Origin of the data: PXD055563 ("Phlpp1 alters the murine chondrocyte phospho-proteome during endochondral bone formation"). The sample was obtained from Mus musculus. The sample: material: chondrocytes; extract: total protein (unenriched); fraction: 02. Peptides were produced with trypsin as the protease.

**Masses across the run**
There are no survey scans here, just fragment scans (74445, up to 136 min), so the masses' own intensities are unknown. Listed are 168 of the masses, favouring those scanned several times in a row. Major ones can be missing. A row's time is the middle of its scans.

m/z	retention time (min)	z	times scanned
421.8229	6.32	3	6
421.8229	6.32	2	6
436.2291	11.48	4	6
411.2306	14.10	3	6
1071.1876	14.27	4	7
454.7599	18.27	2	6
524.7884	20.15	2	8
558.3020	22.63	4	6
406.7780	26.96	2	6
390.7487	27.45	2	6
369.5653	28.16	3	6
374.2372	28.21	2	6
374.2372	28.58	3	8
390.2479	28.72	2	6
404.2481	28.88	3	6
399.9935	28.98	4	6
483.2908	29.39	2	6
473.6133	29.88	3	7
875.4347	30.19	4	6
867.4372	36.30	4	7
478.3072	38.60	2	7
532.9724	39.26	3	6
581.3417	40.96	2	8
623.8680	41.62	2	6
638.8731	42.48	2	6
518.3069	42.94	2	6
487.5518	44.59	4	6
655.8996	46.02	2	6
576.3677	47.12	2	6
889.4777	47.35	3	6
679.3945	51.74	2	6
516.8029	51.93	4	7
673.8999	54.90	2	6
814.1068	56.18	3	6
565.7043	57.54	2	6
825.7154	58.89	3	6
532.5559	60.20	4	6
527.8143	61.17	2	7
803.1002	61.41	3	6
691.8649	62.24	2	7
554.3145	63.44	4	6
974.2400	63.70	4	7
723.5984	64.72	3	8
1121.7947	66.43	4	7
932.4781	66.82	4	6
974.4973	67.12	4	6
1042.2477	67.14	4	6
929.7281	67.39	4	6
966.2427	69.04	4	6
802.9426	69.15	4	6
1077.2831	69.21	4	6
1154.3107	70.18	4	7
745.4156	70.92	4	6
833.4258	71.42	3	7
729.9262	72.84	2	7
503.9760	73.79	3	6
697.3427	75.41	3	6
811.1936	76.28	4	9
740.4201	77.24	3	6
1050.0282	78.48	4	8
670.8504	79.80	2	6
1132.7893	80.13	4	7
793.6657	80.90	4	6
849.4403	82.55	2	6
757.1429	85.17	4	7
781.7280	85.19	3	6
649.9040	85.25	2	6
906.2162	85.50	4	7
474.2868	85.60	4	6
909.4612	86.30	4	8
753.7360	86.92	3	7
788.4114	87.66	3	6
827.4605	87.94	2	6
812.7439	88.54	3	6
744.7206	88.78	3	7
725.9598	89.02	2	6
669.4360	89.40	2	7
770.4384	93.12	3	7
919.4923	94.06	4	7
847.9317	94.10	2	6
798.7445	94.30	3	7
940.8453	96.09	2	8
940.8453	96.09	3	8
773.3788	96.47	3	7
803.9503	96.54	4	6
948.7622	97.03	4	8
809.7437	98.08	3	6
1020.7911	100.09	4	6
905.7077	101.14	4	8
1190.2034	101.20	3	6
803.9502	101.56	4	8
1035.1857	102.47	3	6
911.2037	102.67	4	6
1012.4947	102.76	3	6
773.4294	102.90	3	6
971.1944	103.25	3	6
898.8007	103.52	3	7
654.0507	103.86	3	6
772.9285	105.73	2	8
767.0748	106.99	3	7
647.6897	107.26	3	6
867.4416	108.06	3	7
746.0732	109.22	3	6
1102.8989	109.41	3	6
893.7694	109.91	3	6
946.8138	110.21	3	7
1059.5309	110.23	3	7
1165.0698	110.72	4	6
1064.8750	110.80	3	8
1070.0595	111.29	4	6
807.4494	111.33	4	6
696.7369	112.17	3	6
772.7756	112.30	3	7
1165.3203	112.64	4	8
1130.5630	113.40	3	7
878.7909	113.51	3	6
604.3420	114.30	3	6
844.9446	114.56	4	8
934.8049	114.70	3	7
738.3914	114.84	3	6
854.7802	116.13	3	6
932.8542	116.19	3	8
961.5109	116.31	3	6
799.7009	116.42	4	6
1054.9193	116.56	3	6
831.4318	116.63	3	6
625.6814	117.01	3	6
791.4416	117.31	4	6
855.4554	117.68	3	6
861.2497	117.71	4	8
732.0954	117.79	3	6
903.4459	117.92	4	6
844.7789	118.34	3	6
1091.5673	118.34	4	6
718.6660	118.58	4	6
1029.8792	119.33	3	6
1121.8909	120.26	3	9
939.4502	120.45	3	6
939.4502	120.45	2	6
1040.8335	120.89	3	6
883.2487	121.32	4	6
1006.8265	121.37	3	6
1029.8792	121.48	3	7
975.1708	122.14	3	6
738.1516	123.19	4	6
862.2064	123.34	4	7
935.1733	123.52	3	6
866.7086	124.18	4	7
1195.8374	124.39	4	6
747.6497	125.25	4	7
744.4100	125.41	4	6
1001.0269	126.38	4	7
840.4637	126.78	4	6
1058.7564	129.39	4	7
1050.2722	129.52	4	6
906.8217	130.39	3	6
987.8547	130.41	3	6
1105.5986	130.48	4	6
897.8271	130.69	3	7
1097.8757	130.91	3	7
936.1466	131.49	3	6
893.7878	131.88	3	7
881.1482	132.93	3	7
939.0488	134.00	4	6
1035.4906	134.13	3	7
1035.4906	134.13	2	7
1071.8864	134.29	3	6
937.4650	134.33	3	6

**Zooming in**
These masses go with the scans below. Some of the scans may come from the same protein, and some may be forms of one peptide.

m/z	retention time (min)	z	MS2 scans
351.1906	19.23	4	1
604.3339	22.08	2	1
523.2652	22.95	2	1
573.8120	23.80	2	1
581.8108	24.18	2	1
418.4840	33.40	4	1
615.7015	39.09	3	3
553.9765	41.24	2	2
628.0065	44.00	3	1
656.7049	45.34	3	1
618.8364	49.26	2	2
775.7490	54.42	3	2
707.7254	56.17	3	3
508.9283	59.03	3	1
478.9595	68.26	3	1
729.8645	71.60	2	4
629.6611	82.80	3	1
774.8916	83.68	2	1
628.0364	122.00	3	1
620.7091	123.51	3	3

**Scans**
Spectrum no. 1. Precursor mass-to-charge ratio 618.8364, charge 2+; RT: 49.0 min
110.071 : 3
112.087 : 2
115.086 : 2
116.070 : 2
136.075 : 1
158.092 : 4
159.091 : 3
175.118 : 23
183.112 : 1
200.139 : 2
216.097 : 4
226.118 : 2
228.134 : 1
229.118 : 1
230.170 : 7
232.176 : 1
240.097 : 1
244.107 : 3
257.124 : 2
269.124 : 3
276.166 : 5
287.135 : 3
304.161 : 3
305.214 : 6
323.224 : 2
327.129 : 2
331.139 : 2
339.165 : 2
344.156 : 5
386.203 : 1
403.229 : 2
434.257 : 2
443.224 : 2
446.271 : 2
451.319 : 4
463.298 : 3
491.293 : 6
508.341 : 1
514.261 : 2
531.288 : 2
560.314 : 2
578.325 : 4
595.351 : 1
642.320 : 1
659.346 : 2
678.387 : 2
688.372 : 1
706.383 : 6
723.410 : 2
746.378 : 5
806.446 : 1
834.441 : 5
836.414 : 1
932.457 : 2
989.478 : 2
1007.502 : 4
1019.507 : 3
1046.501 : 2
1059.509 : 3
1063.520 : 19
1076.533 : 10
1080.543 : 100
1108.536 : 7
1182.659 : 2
Fragment annotation: 175.118 (y1 +R); 304.161 (y2 +E); 403.229 (y3 +V); 531.288 (y4 +Q); 659.346 (y5 +Q); 746.378 (y6 +S); 491.293 (b1 +[TMTpro]-W); 578.325 (b2 +S); 706.383 (b3 +Q); 834.441 (b4 +Q); 158.092 (y1-NH3); 287.135 (y2-NH3); 386.203 (y3-NH3); 514.261 (y4-NH3); 642.320 (y5-NH3); 560.314 (b2-H2O); 688.372 (b3-H2O); 463.298 (a1); 678.387 (a3); 806.446 (a4); 344.156 (int(SQQ)); 443.224 (int(SQQV)); 112.087 (R-NH3 immonium); 159.091 (W immonium); 305.214 (whole tag)
Matches:
- [TMTpro]-WSQQVER (almost certain, 99%)

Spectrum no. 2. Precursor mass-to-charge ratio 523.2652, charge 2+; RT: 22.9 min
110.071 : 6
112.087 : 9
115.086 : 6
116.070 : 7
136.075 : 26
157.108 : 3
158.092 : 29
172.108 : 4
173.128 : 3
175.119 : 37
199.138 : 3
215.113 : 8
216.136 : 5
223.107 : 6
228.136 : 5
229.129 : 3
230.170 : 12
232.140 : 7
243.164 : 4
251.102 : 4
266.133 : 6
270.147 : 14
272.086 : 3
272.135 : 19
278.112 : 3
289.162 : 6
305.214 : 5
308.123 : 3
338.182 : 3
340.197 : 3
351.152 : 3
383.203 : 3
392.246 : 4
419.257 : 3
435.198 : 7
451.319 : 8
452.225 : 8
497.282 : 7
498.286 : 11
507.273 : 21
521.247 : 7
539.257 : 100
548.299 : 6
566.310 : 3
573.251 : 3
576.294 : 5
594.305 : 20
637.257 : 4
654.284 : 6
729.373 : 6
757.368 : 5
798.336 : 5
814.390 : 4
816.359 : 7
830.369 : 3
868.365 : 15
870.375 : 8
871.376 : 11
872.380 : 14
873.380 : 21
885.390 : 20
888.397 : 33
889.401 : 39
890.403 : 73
Fragment annotation: 175.119 (y1 +R); 232.140 (y2 +G); 289.162 (y3 +G); 452.225 (y4 +Y); 539.257 (y5 +S); 654.284 (y6 +D); 392.246 (b1 +[TMTpro]-S); 507.273 (b2 +D); 594.305 (b3 +S); 757.368 (b4 +Y); 814.390 (b5 +G); 157.108 (y1-H2O); 158.092 (y1-NH3); 215.113 (y2-NH3); 272.135 (y3-NH3); 435.198 (y4-NH3); 521.247 (y5-H2O); 637.257 (y6-NH3); 576.294 (b3-H2O); 566.310 (a3); 729.373 (a4); 223.107 (int(SY-CO)); 251.102 (int(SY)); 278.112 (int(YGG)); 308.123 (int(SYG)); 112.087 (R-NH3 immonium); 136.075 (Y immonium); 305.214 (whole tag)
Matches:
- [TMTpro]-SDSYGGR (almost certain, 99%)

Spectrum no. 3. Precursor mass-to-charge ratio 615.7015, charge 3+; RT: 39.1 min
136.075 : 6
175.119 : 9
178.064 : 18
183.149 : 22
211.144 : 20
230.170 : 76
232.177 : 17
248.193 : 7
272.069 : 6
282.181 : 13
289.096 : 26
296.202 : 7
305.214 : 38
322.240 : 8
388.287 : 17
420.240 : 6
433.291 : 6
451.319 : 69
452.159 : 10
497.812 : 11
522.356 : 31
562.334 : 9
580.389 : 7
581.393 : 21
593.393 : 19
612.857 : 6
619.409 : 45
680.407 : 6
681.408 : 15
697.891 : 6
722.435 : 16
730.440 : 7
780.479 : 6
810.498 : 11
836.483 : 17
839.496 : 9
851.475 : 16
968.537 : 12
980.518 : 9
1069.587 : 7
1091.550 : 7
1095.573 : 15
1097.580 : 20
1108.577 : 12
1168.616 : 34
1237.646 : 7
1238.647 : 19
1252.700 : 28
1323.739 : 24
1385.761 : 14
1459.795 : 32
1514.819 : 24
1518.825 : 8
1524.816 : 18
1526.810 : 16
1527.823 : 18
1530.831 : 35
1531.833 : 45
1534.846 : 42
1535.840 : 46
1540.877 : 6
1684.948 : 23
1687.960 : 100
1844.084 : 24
Fragment annotation: 451.319 (y1 +K[TMTpro]); 522.356 (y2 +A); 593.393 (y3 +A); 722.435 (y4 +E); 851.475 (y5 +E); 980.518 (y6 +E); 1108.577 (y7 +Q); 433.291 (b2^2+ +[TMTpro]-K[TMTpro]Q); 497.812 (b3^2+ +E); 562.334 (b4^2+ +E); 1252.700 (b5 +E); 1323.739 (b6 +A); 697.891 (b7^2+ +A); 1091.550 (y7-NH3); 305.214 (whole tag)
Matches:
- [TMTpro]-K[TMTpro]QEEEAAK[TMTpro] (almost certain, 99%)

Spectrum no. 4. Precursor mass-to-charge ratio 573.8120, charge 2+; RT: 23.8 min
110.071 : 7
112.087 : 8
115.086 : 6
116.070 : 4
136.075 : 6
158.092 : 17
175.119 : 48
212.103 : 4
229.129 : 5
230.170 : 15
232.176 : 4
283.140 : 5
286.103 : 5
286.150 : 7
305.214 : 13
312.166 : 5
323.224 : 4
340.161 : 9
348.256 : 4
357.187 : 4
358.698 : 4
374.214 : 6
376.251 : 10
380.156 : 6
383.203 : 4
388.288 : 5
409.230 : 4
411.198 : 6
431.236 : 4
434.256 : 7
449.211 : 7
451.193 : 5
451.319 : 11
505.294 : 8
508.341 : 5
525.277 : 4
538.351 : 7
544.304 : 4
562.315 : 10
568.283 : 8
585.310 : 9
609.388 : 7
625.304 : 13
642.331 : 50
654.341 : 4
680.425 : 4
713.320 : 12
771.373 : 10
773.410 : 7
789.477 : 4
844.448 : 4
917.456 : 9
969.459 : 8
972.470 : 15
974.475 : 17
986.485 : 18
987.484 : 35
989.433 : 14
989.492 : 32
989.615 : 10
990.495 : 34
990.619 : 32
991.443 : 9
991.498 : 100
Fragment annotation: 175.119 (y1 +R); 374.214 (y4 +AGA); 431.236 (y5 +G); 585.310 (y7 +PG); 642.331 (y8 +G); 771.373 (y9 +E); 376.251 (b1 +[TMTpro]-A); 505.294 (b2 +E); 562.315 (b3 +G); 773.410 (b6 +PGG); 844.448 (b7 +A); 158.092 (y1-NH3); 229.129 (y2-NH3); 286.150 (y3-NH3); 357.187 (y4-NH3); 568.283 (y7-NH3); 625.304 (y8-NH3); 544.304 (b3-H2O); 348.256 (a1); 212.103 (int(GPG)); 283.140 (int(PGGA)); 340.161 (int(PGGAG)); 411.198 (int(PGGAGA)); 112.087 (R-NH3 immonium); 305.214 (whole tag)
Matches:
- [TMTpro]-AEGPGGAGAR (almost certain, 99%)

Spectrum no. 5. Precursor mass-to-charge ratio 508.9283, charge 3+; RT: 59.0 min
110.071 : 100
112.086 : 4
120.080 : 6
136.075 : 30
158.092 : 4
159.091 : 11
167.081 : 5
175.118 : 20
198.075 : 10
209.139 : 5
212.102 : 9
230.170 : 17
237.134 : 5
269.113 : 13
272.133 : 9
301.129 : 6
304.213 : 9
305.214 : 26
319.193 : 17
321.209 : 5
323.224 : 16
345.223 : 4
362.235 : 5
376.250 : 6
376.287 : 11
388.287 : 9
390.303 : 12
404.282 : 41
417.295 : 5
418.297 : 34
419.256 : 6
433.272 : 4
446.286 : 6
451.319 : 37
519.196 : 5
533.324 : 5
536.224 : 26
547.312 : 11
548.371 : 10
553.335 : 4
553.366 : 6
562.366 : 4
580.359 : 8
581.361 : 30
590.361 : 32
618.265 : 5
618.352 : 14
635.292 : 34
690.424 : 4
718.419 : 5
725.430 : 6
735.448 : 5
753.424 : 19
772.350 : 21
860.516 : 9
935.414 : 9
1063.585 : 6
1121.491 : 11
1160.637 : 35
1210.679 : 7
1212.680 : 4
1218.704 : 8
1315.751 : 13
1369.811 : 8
Fragment annotation: 175.118 (y1 +R); 536.224 (y4 +C[Carbamidomethyl]SN); 635.292 (y5 +V); 772.350 (y6 +H); 935.414 (y7 +Y); 1121.491 (y8 +W); 404.282 (b1 +[TMTpro]-V); 590.361 (b2 +W); 753.424 (b3 +Y); 158.092 (y1-NH3); 272.133 (y2-NH3); 519.196 (y4-NH3); 618.265 (y5-NH3); 376.287 (a1); 562.366 (a2); 725.430 (a3); 209.139 (int(HV-CO)); 237.134 (int(HV)); 301.129 (int(YH)); 110.071 (H immonium); 112.086 (R-NH3 immonium); 136.075 (Y immonium); 159.091 (W immonium); 305.214 (whole tag)
Matches:
- [TMTpro]-VWYHVC[Carbamidomethyl]SNR (almost certain, 99%)

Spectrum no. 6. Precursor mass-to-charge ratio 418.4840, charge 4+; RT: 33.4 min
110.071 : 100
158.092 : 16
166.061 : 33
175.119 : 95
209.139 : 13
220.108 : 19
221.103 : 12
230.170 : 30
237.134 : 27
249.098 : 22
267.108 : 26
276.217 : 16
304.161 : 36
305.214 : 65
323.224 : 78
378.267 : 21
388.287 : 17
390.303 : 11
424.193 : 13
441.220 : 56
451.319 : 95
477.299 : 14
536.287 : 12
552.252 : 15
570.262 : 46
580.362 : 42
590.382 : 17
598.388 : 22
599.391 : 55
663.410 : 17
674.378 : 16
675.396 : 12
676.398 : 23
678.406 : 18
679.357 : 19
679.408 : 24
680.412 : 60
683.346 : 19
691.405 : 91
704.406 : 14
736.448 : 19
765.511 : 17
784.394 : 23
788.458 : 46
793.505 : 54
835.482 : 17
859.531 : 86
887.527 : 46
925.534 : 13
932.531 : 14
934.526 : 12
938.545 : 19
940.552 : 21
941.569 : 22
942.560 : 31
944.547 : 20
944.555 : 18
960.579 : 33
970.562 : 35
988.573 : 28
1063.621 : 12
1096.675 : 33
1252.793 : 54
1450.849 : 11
Fragment annotation: 175.119 (y1 +R); 304.161 (y2 +E); 441.220 (y3 +H); 570.262 (y4 +E); 683.346 (y5 +L); 784.394 (y6 +T); 691.405 (b3 +[TMTpro]-RTE); 788.458 (b4 +P); 887.527 (b5 +V); 988.573 (b6 +T); 158.092 (y1-NH3); 424.193 (y3-NH3); 552.252 (y4-H2O); 674.378 (b3-NH3); 970.562 (b6-H2O); 663.410 (a3); 859.531 (a5); 960.579 (a6); 110.071 (H immonium); 305.214 (whole tag)
Matches:
- [TMTpro]-RTEPVTLEHER (almost certain, 99%)

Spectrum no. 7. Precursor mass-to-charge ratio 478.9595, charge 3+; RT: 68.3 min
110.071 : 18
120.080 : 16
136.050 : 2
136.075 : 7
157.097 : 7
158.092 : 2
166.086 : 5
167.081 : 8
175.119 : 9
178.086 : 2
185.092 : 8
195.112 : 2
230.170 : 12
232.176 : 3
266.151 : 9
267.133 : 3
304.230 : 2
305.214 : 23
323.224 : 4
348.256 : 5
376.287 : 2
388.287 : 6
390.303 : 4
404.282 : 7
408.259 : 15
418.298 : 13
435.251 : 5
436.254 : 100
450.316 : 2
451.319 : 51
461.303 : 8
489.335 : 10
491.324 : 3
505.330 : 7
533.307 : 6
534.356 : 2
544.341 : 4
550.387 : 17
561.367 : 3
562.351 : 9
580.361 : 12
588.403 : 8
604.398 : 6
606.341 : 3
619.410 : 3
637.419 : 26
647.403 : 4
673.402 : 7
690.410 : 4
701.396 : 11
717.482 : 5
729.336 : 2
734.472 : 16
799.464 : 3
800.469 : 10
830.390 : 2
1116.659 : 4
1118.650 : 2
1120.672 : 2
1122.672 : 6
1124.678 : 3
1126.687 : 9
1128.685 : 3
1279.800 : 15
Fragment annotation: 451.319 (y1 +K[TMTpro]); 550.387 (y2 +V); 637.419 (y3 +S); 734.472 (y4 +P); 436.254 (b1 +[TMTpro]-M); 533.307 (b2 +P); 701.396 (b4 +PA); 619.410 (y3-H2O); 408.259 (a1); 673.402 (a4); 157.097 (int(PS-CO)); 167.081 (int(PS-H2O)); 185.092 (int(PS)); 195.112 (int(PP)); 266.151 (int(PPA)); 305.214 (whole tag)
Matches:
- [TMTpro]-MPPAPSVK[TMTpro] (almost certain, 99%)

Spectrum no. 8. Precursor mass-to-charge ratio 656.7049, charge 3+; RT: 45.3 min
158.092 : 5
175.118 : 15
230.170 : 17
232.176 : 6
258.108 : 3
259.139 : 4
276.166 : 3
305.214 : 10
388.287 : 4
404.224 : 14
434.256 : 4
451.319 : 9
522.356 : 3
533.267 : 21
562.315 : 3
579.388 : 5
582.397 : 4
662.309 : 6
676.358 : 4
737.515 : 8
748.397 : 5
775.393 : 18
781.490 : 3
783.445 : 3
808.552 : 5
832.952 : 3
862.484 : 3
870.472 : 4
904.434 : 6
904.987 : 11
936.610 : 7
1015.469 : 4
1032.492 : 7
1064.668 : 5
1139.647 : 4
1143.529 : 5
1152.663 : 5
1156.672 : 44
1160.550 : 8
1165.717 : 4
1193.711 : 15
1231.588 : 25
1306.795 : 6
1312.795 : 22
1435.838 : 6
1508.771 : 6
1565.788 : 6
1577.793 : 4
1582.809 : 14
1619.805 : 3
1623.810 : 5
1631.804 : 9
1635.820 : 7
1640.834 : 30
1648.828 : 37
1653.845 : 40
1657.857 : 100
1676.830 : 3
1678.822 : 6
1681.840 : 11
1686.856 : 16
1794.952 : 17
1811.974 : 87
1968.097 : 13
Fragment annotation: 175.118 (y1 +R); 276.166 (y2 +T); 404.224 (y3 +Q); 533.267 (y4 +E); 662.309 (y5 +E); 775.393 (y6 +L); 904.434 (y7 +E); 1032.492 (y8 +Q); 1160.550 (y9 +Q); 1231.588 (y10 +A); 737.515 (b1 +[TMTpro]-K[TMTpro]); 808.552 (b2 +A); 936.610 (b3 +Q); 1064.668 (b4 +Q); 1193.711 (b5 +E); 1306.795 (b6 +L); 1435.838 (b7 +E); 158.092 (y1-NH3); 259.139 (y2-NH3); 1015.469 (y8-NH3); 1143.529 (y9-NH3); 1165.717 (a5); 1968.097 (precursor); 305.214 (whole tag)
Matches:
- [TMTpro]-K[TMTpro]AQQELEEQTR (almost certain, 99%)

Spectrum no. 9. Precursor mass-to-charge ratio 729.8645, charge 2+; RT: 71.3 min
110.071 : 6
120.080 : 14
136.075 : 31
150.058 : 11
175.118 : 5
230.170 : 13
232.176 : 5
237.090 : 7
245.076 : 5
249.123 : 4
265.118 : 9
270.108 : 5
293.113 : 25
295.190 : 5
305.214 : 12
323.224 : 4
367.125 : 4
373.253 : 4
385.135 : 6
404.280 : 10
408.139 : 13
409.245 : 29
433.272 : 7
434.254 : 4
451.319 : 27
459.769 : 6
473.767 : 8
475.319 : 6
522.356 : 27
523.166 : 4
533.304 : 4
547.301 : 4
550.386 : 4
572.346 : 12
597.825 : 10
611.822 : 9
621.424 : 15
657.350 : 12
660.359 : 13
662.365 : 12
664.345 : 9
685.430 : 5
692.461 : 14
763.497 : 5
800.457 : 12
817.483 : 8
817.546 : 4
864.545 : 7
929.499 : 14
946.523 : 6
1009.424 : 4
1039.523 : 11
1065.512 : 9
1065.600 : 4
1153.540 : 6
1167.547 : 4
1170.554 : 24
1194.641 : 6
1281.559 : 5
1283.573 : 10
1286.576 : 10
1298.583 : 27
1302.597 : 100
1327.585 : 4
Fragment annotation: 150.058 (y1 +M); 237.090 (y2 +S); 433.272 (b1 +[TMTpro]-Q); 817.483 (b4 +RID); 409.245 (b4^2+); 946.523 (b5 +E); 473.767 (b5^2+); 547.301 (b6^2+ +F); 611.822 (b7^2+ +E); 1009.424 (y8-NH3); 572.346 (b2-NH3); 685.430 (b3-NH3); 800.457 (b4-NH3); 929.499 (b5-NH3); 120.080 (F immonium); 305.214 (whole tag)
Matches:
- [TMTpro]-QRIDEFESM (almost certain, 98%)

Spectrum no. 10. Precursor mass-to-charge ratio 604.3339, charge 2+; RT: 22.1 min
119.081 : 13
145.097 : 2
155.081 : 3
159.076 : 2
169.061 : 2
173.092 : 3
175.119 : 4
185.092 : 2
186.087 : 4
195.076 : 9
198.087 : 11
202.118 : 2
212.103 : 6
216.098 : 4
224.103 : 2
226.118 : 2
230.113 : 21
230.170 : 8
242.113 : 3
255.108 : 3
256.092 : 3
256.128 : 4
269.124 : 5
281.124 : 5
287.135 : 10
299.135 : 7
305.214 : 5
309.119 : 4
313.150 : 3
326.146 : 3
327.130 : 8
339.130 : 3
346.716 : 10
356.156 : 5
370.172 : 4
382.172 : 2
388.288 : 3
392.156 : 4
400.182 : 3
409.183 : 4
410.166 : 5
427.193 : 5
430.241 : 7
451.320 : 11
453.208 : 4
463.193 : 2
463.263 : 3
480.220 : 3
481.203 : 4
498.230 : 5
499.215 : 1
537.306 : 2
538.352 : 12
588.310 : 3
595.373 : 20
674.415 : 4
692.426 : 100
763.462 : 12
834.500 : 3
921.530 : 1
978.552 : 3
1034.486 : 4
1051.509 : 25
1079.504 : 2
Fragment annotation: 451.320 (y1 +K[TMTpro]); 538.352 (y2 +S); 595.373 (y3 +G); 692.426 (y4 +P); 763.462 (y5 +A); 834.500 (y6 +A); 921.530 (y7 +S); 978.552 (y8 +G); 230.113 (b2 +TQ); 287.135 (b3 +G); 674.415 (y4-H2O); 212.103 (b2-H2O); 269.124 (b3-H2O); 356.156 (b4-H2O); 427.193 (b5-H2O); 498.230 (b6-H2O); 499.215 (b6-NH3); 202.118 (a2); 155.081 (int(PG)); 159.076 (int(SA)); 186.087 (int(QG)); 198.087 (int(GSA-H2O)); 216.098 (int(GSA)); 224.103 (int(PGS-H2O)); 226.118 (int(APG)); 242.113 (int(PGS)); 313.150 (int(APGS)); 305.214 (whole tag)
Matches:
- TQGSAAPGSK[TMTpro] (almost certain, 99%)

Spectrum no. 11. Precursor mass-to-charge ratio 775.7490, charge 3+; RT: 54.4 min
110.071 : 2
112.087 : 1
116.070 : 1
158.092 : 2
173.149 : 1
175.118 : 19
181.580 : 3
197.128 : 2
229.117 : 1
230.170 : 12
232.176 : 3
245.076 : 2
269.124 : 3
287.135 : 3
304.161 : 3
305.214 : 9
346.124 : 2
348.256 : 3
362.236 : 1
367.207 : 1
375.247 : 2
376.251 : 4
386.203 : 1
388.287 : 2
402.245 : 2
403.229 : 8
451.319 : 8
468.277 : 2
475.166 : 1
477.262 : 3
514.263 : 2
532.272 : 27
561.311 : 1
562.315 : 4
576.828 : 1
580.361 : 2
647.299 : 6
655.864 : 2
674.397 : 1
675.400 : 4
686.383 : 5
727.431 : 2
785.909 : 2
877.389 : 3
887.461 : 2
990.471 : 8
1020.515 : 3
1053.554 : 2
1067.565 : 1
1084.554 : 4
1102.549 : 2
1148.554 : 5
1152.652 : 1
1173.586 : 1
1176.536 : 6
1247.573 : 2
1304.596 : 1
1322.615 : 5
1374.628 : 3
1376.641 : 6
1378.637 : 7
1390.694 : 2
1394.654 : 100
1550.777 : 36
Fragment annotation: 451.319 (y1 +K[TMTpro]); 580.361 (y2 +E); 727.431 (y3 +F); 887.461 (y4 +C[Carbamidomethyl]); 1102.549 (y6 +SQ); 1173.586 (y7 +A); 362.236 (b1 +[TMTpro]-G); 477.262 (b2 +D); 1152.652 (b5 +K[TMTpro]EN); 576.828 (b5^2+); 655.864 (b7^2+ +AS); 305.214 (whole tag)
Matches:
- [TMTpro]-GDK[TMTpro]ENASQC[Carbamidomethyl]FEK[TMTpro] (highly likely, 90%)

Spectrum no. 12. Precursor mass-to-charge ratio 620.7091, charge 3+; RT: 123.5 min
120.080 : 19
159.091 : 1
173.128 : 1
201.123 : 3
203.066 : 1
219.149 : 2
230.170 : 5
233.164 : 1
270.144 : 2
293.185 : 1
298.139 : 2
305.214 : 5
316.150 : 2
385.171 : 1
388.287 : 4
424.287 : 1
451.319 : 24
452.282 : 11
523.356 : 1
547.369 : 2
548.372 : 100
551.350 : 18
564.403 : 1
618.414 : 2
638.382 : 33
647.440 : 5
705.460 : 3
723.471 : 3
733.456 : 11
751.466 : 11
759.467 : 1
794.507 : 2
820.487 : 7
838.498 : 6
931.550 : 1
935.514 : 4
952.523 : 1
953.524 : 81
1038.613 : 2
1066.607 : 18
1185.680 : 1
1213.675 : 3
Fragment annotation: 451.319 (y1 +K[TMTpro]); 548.372 (y2 +P); 647.440 (y3 +V); 794.507 (y4 +F); 452.282 (b1 +[TMTpro]-F); 551.350 (b2 +V); 638.382 (b3 +S); 751.466 (b4 +I); 838.498 (b5 +S); 953.524 (b6 +D); 1066.607 (b7 +L); 1213.675 (b8 +F); 733.456 (b4-H2O); 820.487 (b5-H2O); 935.514 (b6-H2O); 424.287 (a1); 523.356 (a2); 723.471 (a4); 1038.613 (a7); 1185.680 (a8); 173.128 (int(SI-CO)); 201.123 (int(SI)); 203.066 (int(SD)); 298.139 (int(ISD-H2O)); 316.150 (int(ISD)); 120.080 (F immonium); 305.214 (whole tag)
Matches:
- [TMTpro]-FVSISDLFVPK[TMTpro] (almost certain, 99%)

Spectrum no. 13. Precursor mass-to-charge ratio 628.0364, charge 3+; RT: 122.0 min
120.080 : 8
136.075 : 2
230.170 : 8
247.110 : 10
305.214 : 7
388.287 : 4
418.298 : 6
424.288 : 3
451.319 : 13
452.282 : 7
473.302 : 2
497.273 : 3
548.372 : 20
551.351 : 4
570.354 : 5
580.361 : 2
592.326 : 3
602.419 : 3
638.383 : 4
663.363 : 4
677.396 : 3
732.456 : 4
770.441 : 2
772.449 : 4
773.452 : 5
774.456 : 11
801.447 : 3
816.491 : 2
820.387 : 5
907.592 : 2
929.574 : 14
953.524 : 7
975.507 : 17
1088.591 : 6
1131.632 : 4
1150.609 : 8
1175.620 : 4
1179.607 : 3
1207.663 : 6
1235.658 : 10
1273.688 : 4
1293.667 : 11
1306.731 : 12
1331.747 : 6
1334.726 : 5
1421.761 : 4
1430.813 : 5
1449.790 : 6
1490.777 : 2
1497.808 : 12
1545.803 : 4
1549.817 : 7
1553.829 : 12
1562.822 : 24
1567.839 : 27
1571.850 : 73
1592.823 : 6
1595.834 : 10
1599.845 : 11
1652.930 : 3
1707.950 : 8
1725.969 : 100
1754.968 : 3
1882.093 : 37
Compared with scan 12, this peptide measures about 21.98 Da heavier. The peaks in common include scan 12's b1, b2, b3, y1 and y2. Shifted by that mass: scan 12's b6 to 975.507, b7 to 1088.591, b8 to 1235.658.
Fragment annotation: 451.319 (y1 +K[TMTpro]); 548.372 (y2 +P); 907.592 (y5 +LFV); 1131.632 (y7 +SD[Cation:Na]); 1331.747 (y9 +SI); 1430.813 (y10 +V); 452.282 (b1 +[TMTpro]-F); 551.351 (b2 +V); 638.383 (b3 +S); 975.507 (b6 +ISD[Cation:Na]); 1088.591 (b7 +L); 1235.658 (b8 +F); 1334.726 (b9 +V); 424.288 (a1); 1207.663 (a8); 1306.731 (a9); 1882.093 (precursor); 120.080 (F immonium); 305.214 (whole tag)
Matches:
- [TMTpro]-FVSISDLFVPK[TMTpro] plus a sodium ion in place of a proton (+21.982 Da), site not determined (highly likely, 90%)

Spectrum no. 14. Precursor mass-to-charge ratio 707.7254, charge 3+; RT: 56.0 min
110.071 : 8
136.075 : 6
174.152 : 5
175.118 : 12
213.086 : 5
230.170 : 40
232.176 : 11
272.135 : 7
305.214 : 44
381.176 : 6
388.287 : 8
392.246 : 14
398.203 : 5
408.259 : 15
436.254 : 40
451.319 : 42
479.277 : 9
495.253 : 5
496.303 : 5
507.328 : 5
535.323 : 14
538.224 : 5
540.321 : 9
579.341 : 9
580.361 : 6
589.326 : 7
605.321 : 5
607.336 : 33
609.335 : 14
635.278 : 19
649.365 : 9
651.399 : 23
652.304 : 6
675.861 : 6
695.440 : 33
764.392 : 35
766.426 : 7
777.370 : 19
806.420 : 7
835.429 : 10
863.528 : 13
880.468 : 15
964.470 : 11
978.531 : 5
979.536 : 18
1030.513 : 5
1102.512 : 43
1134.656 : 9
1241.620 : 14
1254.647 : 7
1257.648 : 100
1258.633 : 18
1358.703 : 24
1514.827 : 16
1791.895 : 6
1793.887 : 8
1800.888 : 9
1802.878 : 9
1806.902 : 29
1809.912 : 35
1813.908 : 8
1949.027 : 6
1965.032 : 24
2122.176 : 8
Fragment annotation: 451.319 (y1 +K[TMTpro]); 695.440 (y3 +PF); 863.528 (y5 +PA); 1134.656 (y7 +RD); 1514.827 (y11); 392.246 (b1 +[TMTpro]-S); 479.277 (b2 +S); 607.336 (b3 +Q); 1258.633 (b9); 589.326 (b3-H2O); 579.341 (a3); 381.176 (int(PPAD)); 652.304 (int(PPADRD)); 305.214 (whole tag)
Matches:
- [TMTpro]-SSQPPADRDPAPFK[TMTpro] (almost certain, 99%)
Apparently also in the isolation window: [TMTpro]-MVNDAEK[TMTpro], 2+, precursor 707.90. Ions: 535.323 (b2); 580.361 (y2); 649.365 (b3); 651.399 (y3); 764.392 (b4); 766.426 (y4); 835.429 (b5); 880.468 (y5); 964.470 (b6); 979.536 (y6)

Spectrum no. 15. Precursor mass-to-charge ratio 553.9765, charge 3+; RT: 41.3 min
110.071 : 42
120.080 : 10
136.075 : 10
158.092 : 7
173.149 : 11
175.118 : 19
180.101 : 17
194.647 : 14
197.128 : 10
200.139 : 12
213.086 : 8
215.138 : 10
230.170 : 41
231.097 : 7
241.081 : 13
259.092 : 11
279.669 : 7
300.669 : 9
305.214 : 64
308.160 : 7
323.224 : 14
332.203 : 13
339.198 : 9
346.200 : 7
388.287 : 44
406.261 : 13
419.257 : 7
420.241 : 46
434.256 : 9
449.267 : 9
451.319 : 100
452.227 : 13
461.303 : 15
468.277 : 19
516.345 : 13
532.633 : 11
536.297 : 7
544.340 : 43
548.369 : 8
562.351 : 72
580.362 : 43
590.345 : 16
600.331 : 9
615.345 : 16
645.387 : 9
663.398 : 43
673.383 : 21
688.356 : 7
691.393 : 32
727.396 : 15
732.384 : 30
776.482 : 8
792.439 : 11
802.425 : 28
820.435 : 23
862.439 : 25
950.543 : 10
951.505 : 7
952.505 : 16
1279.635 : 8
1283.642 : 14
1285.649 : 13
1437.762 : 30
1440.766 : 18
Fragment annotation: 451.319 (y1 +K[TMTpro]); 580.362 (y2 +E); 727.396 (y3 +M[Oxidation]); 562.351 (b2 +EK[TMTpro]); 691.393 (b3 +E); 346.200 (b3^2+); 820.435 (b4 +E); 776.482 (y4-CH4SO); 951.505 (y5-H2O); 544.340 (b2-H2O); 673.383 (b3-H2O); 802.425 (b4-H2O); 663.398 (a3); 792.439 (a4); 305.214 (whole tag)
Matches:
- EK[TMTpro]EELM[Oxidation]EK[TMTpro] (almost certain, 99%)

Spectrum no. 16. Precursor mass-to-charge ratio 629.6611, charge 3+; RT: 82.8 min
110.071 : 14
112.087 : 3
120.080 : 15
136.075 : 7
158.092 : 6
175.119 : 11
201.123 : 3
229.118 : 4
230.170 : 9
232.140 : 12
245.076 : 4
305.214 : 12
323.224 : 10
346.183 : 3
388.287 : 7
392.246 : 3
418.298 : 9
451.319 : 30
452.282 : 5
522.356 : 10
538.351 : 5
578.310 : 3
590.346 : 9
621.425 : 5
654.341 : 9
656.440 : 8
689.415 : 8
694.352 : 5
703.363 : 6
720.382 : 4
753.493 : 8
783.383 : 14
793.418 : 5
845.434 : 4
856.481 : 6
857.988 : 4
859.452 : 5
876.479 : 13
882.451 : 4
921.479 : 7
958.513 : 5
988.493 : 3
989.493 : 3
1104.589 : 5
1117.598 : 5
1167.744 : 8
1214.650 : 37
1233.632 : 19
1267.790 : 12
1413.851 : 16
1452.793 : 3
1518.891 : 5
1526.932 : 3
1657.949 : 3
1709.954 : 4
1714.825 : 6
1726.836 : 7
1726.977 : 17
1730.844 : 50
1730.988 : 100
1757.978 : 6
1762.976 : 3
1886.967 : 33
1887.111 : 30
Fragment annotation: 175.119 (y1 +R); 232.140 (y2 +G); 346.183 (y4 +GG); 720.382 (y7 +FGR[Methyl]); 876.479 (y9 +GV); 1104.589 (y11 +VE); 1233.632 (y12 +E); 392.246 (b1 +[TMTpro]-S); 654.341 (b3 +FD); 783.383 (b4 +E); 882.451 (b5 +V); 158.092 (y1-NH3); 703.363 (y7-NH3); 859.452 (y9-NH3); 988.493 (y10-NH3); 1886.967 (precursor); 112.087 (R-NH3 immonium); 120.080 (F immonium); 305.214 (whole tag); 989.493 (y10-NH3 M+1)
Matches:
- [TMTpro]-SFDEVEGVFGR[Methyl]GGGR (highly likely, 85%)
- another sequence or form (less likely, 15%)

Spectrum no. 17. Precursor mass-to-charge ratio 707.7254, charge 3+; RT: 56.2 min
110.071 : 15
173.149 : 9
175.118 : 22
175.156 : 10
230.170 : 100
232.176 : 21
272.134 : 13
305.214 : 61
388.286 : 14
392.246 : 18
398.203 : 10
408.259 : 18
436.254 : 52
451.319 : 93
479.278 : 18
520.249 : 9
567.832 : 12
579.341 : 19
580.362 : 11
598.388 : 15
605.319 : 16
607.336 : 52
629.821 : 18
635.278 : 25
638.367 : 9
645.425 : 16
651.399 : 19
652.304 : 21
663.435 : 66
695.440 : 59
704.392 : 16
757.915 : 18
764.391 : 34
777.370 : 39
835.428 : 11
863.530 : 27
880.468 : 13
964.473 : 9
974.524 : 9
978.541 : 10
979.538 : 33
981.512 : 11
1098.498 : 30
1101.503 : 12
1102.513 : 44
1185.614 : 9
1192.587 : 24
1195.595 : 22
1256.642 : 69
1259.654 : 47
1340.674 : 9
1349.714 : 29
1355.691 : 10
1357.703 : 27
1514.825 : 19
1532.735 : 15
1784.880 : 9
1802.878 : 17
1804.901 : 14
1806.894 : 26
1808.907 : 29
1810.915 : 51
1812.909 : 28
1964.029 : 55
Same precursor as scan 14 and at about the same time. Recurring here: that scan's b1, b2, b3, y1, y3, y5 and y11.
Fragment annotation: 451.319 (y1 +K[TMTpro]); 598.388 (y2 +F); 695.440 (y3 +P); 863.530 (y5 +PA); 567.832 (y7^2+ +RD); 1514.825 (y11); 757.915 (y11^2+); 392.246 (b1 +[TMTpro]-S); 479.278 (b2 +S); 607.336 (b3 +Q); 704.392 (b4 +P); 629.821 (b9^2+); 1355.691 (b10 +P); 579.341 (a3); 652.304 (int(PPADRD)); 305.214 (whole tag)
Matches:
- [TMTpro]-SSQPPADRDPAPFK[TMTpro] (almost certain, 99%)
Apparently also in the isolation window: [TMTpro]-MVNDAEK[TMTpro], 2+, precursor 707.90. Ions: 580.362 (y2); 651.399 (y3); 764.391 (b4); 835.428 (b5); 880.468 (y5); 964.473 (b6); 979.538 (y6)

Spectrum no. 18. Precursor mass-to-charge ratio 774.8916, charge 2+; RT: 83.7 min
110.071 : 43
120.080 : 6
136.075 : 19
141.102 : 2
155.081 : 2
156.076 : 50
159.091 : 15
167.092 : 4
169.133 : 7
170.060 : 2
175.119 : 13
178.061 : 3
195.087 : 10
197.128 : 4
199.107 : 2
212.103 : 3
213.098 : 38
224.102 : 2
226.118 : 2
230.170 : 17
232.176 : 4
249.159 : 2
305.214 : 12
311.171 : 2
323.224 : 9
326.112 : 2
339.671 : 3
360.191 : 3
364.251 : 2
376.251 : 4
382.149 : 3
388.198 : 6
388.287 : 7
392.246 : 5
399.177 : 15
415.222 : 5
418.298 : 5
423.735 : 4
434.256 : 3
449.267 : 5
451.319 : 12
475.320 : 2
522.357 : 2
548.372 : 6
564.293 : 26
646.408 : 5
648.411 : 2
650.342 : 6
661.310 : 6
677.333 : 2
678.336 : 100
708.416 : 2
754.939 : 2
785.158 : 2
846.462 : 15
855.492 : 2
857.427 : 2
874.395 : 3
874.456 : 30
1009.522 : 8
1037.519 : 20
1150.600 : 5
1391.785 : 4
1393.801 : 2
Fragment annotation: 156.076 (y1 +H); 213.098 (y2 +G); 399.177 (y3 +W); 392.246 (b1 +[TMTpro]-S); 449.267 (b2 +G); 564.293 (b3 +D); 678.336 (b4 +N); 874.456 (b6 +PV); 1037.519 (b7 +Y); 1150.600 (b8 +I); 195.087 (y2-H2O); 661.310 (b4-NH3); 857.427 (b6-NH3); 364.251 (a1); 650.342 (a4); 846.462 (a6); 1009.522 (a7); 169.133 (int(PV-CO)); 197.128 (int(PV)); 212.103 (int(NP)); 311.171 (int(NPV)); 360.191 (int(PVY)); 110.071 (H immonium); 136.075 (Y immonium); 159.091 (W immonium); 305.214 (whole tag)
Matches:
- [TMTpro]-SGDNPVYIWGH (almost certain, 99%)

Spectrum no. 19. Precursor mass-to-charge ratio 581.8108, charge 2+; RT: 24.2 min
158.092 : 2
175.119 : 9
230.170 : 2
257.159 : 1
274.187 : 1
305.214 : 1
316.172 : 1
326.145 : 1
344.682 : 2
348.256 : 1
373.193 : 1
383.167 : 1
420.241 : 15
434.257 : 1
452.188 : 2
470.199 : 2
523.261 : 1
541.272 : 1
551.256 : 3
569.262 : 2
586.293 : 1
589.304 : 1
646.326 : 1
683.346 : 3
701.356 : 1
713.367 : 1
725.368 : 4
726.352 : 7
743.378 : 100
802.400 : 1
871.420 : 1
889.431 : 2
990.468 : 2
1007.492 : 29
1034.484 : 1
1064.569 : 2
Fragment annotation: 175.119 (y1 +R); 274.187 (y2 +V); 589.304 (y7); 646.326 (y8 +G); 743.378 (y9 +P); 420.241 (b1 +[TMTpro]-D); 802.400 (b7); 889.431 (b8 +S); 158.092 (y1-NH3); 257.159 (y2-NH3); 725.368 (y9-H2O); 726.352 (y9-NH3); 871.420 (b8-H2O); 326.145 (int(PGGGG)); 383.167 (int(PGGGGG)); 305.214 (whole tag)
Matches:
- [TMTpro]-DPGGGGGSVR (almost certain, 99%)

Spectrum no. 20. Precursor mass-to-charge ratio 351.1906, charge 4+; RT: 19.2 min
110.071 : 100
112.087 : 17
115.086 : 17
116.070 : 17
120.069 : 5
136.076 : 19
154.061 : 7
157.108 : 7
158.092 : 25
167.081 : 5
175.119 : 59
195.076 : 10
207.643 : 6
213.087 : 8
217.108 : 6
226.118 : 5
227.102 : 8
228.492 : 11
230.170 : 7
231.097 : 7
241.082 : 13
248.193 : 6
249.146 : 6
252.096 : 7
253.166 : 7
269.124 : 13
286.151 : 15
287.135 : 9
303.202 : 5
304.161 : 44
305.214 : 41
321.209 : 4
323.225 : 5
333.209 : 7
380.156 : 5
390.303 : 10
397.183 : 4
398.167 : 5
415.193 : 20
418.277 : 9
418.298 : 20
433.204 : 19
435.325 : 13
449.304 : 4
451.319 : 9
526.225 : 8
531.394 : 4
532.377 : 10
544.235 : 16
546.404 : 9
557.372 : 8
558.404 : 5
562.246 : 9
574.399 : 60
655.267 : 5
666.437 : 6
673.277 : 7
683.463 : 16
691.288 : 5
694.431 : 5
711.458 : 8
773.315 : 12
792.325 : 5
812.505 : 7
Fragment annotation: 175.119 (y1 +R); 304.161 (y2 +E); 433.204 (y3 +E); 217.108 (y3^2+); 562.246 (y4 +E); 691.288 (y5 +E); 418.298 (b1 +[TMTpro]-L); 574.399 (b2 +R); 711.458 (b3 +H); 157.108 (y1-H2O); 158.092 (y1-NH3); 286.151 (y2-H2O); 287.135 (y2-NH3); 415.193 (y3-H2O); 544.235 (y4-H2O); 673.277 (y5-H2O); 557.372 (b2-NH3); 694.431 (b3-NH3); 390.303 (a1); 546.404 (a2); 683.463 (a3); 110.071 (H immonium); 112.087 (R-NH3 immonium); 305.214 (whole tag)
Matches:
- [TMTpro]-LRHEEEER (almost certain, 99%)

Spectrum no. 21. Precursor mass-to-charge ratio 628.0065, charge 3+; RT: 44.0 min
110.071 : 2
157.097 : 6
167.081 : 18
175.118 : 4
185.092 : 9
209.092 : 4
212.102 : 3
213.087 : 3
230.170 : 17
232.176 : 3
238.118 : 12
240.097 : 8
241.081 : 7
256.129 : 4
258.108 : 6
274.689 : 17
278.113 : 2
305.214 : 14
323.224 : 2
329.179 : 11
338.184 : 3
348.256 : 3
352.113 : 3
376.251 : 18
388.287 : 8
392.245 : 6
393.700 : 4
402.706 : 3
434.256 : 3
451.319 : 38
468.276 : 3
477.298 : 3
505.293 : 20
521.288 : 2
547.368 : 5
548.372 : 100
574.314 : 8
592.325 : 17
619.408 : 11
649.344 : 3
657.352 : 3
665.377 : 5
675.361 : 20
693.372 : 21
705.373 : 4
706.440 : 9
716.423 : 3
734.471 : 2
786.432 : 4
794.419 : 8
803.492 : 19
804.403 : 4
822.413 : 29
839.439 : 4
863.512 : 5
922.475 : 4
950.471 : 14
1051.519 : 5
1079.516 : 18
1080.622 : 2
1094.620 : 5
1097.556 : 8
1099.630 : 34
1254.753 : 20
Fragment annotation: 451.319 (y1 +K[TMTpro]); 548.372 (y2 +P); 274.689 (y2^2+); 619.408 (y3 +A); 706.440 (y4 +S); 803.492 (y5 +P); 376.251 (b1 +[TMTpro]-A); 505.293 (b2 +E); 592.325 (b3 +S); 693.372 (b4 +T); 822.413 (b5 +E); 950.471 (b6 +Q); 1079.516 (b7 +E); 574.314 (b3-H2O); 675.361 (b4-H2O); 804.403 (b5-H2O); 348.256 (a1); 477.298 (a2); 665.377 (a4); 794.419 (a5); 922.475 (a6); 1051.519 (a7); 157.097 (int(PS-CO)); 167.081 (int(PS-H2O)); 185.092 (int(PS)); 238.118 (int(PSA-H2O)); 240.097 (int(EQ-H2O)); 256.129 (int(PSA)); 258.108 (int(EQ)); 305.214 (whole tag)
Matches:
- [TMTpro]-AESTEQEPSAPK[TMTpro] (almost certain, 99%)

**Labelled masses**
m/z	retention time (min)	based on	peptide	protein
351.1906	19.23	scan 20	[TMTpro]-LRHEEEER	Gigyf2
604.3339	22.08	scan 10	TQGSAAPGSK[TMTpro]	Tmem41b
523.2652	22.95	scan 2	[TMTpro]-SDSYGGR	Cpsf1
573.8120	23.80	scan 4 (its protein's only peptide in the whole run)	[TMTpro]-AEGPGGAGAR	Dchs1 (rests on one peptide)
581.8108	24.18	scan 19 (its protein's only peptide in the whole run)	[TMTpro]-DPGGGGGSVR	Irf2bp1 (rests on one peptide)
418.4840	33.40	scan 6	[TMTpro]-RTEPVTLEHER	Abhd12
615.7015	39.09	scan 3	[TMTpro]-K[TMTpro]QEEEAAK[TMTpro]	Gigyf2
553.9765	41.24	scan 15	EK[TMTpro]EELM[Oxidation]EK[TMTpro]	Msn
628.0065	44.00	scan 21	[TMTpro]-AESTEQEPSAPK[TMTpro]	Cpsf1
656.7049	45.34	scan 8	[TMTpro]-K[TMTpro]AQQELEEQTR	Msn
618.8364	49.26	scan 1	[TMTpro]-WSQQVER	Tmem41b
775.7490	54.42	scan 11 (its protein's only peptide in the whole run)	[TMTpro]-GDK[TMTpro]ENASQC[Carbamidomethyl]FEK[TMTpro]	Ctr9 (rests on one peptide)
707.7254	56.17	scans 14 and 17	[TMTpro]-SSQPPADRDPAPFK[TMTpro]	Cpsf1
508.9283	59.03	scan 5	[TMTpro]-VWYHVC[Carbamidomethyl]SNR	Ddx1
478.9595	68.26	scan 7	[TMTpro]-MPPAPSVK[TMTpro]	Baiap2l1
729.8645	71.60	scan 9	[TMTpro]-QRIDEFESM	Msn (or a close relative)
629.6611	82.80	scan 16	[TMTpro]-SFDEVEGVFGR[Methyl]GGGR	Gigyf2
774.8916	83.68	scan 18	[TMTpro]-SGDNPVYIWGH	Abhd12
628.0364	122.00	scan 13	[TMTpro]-FVSISDLFVPK[TMTpro] + a sodium ion in place of a proton (+21.982 Da) (site open)	Gdi2
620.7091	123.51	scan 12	[TMTpro]-FVSISDLFVPK[TMTpro]	Gdi2

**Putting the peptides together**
- Scans 1 and 10: 2 peptides of Transmembrane protein 41B (Tmem41b, Q8K1A5). These scans cover residues 27-36 and 186-192 of its 291 residues.
- Scans 2, 14, 17 and 21: 3 peptides of Cleavage and polyadenylation specificity factor subunit 1 (Cpsf1, Q9EPU4). These scans cover residues 551-562, 670-676 and 763-776 of its 1441 residues.
- Scans 3, 16 and 20: 3 peptides of GRB10-interacting GYF protein 2 (Gigyf2, Q6Y7W8). These scans cover residues 140-154, 843-850 and 876-883 of its 1291 residues.
- Scans 6 and 18: 2 peptides of Lysophosphatidylserine lipase ABHD12 (Abhd12, Q99LR1). These scans cover residues 4-14 and 235-245 of its 398 residues.
- Scans 8, 9 and 15: 3 peptides of Moesin (Msn, P26041). These scans cover residues 343-350, 360-370 and 569-577 of its 577 residues. 1 of the peptides could also come from a close relative.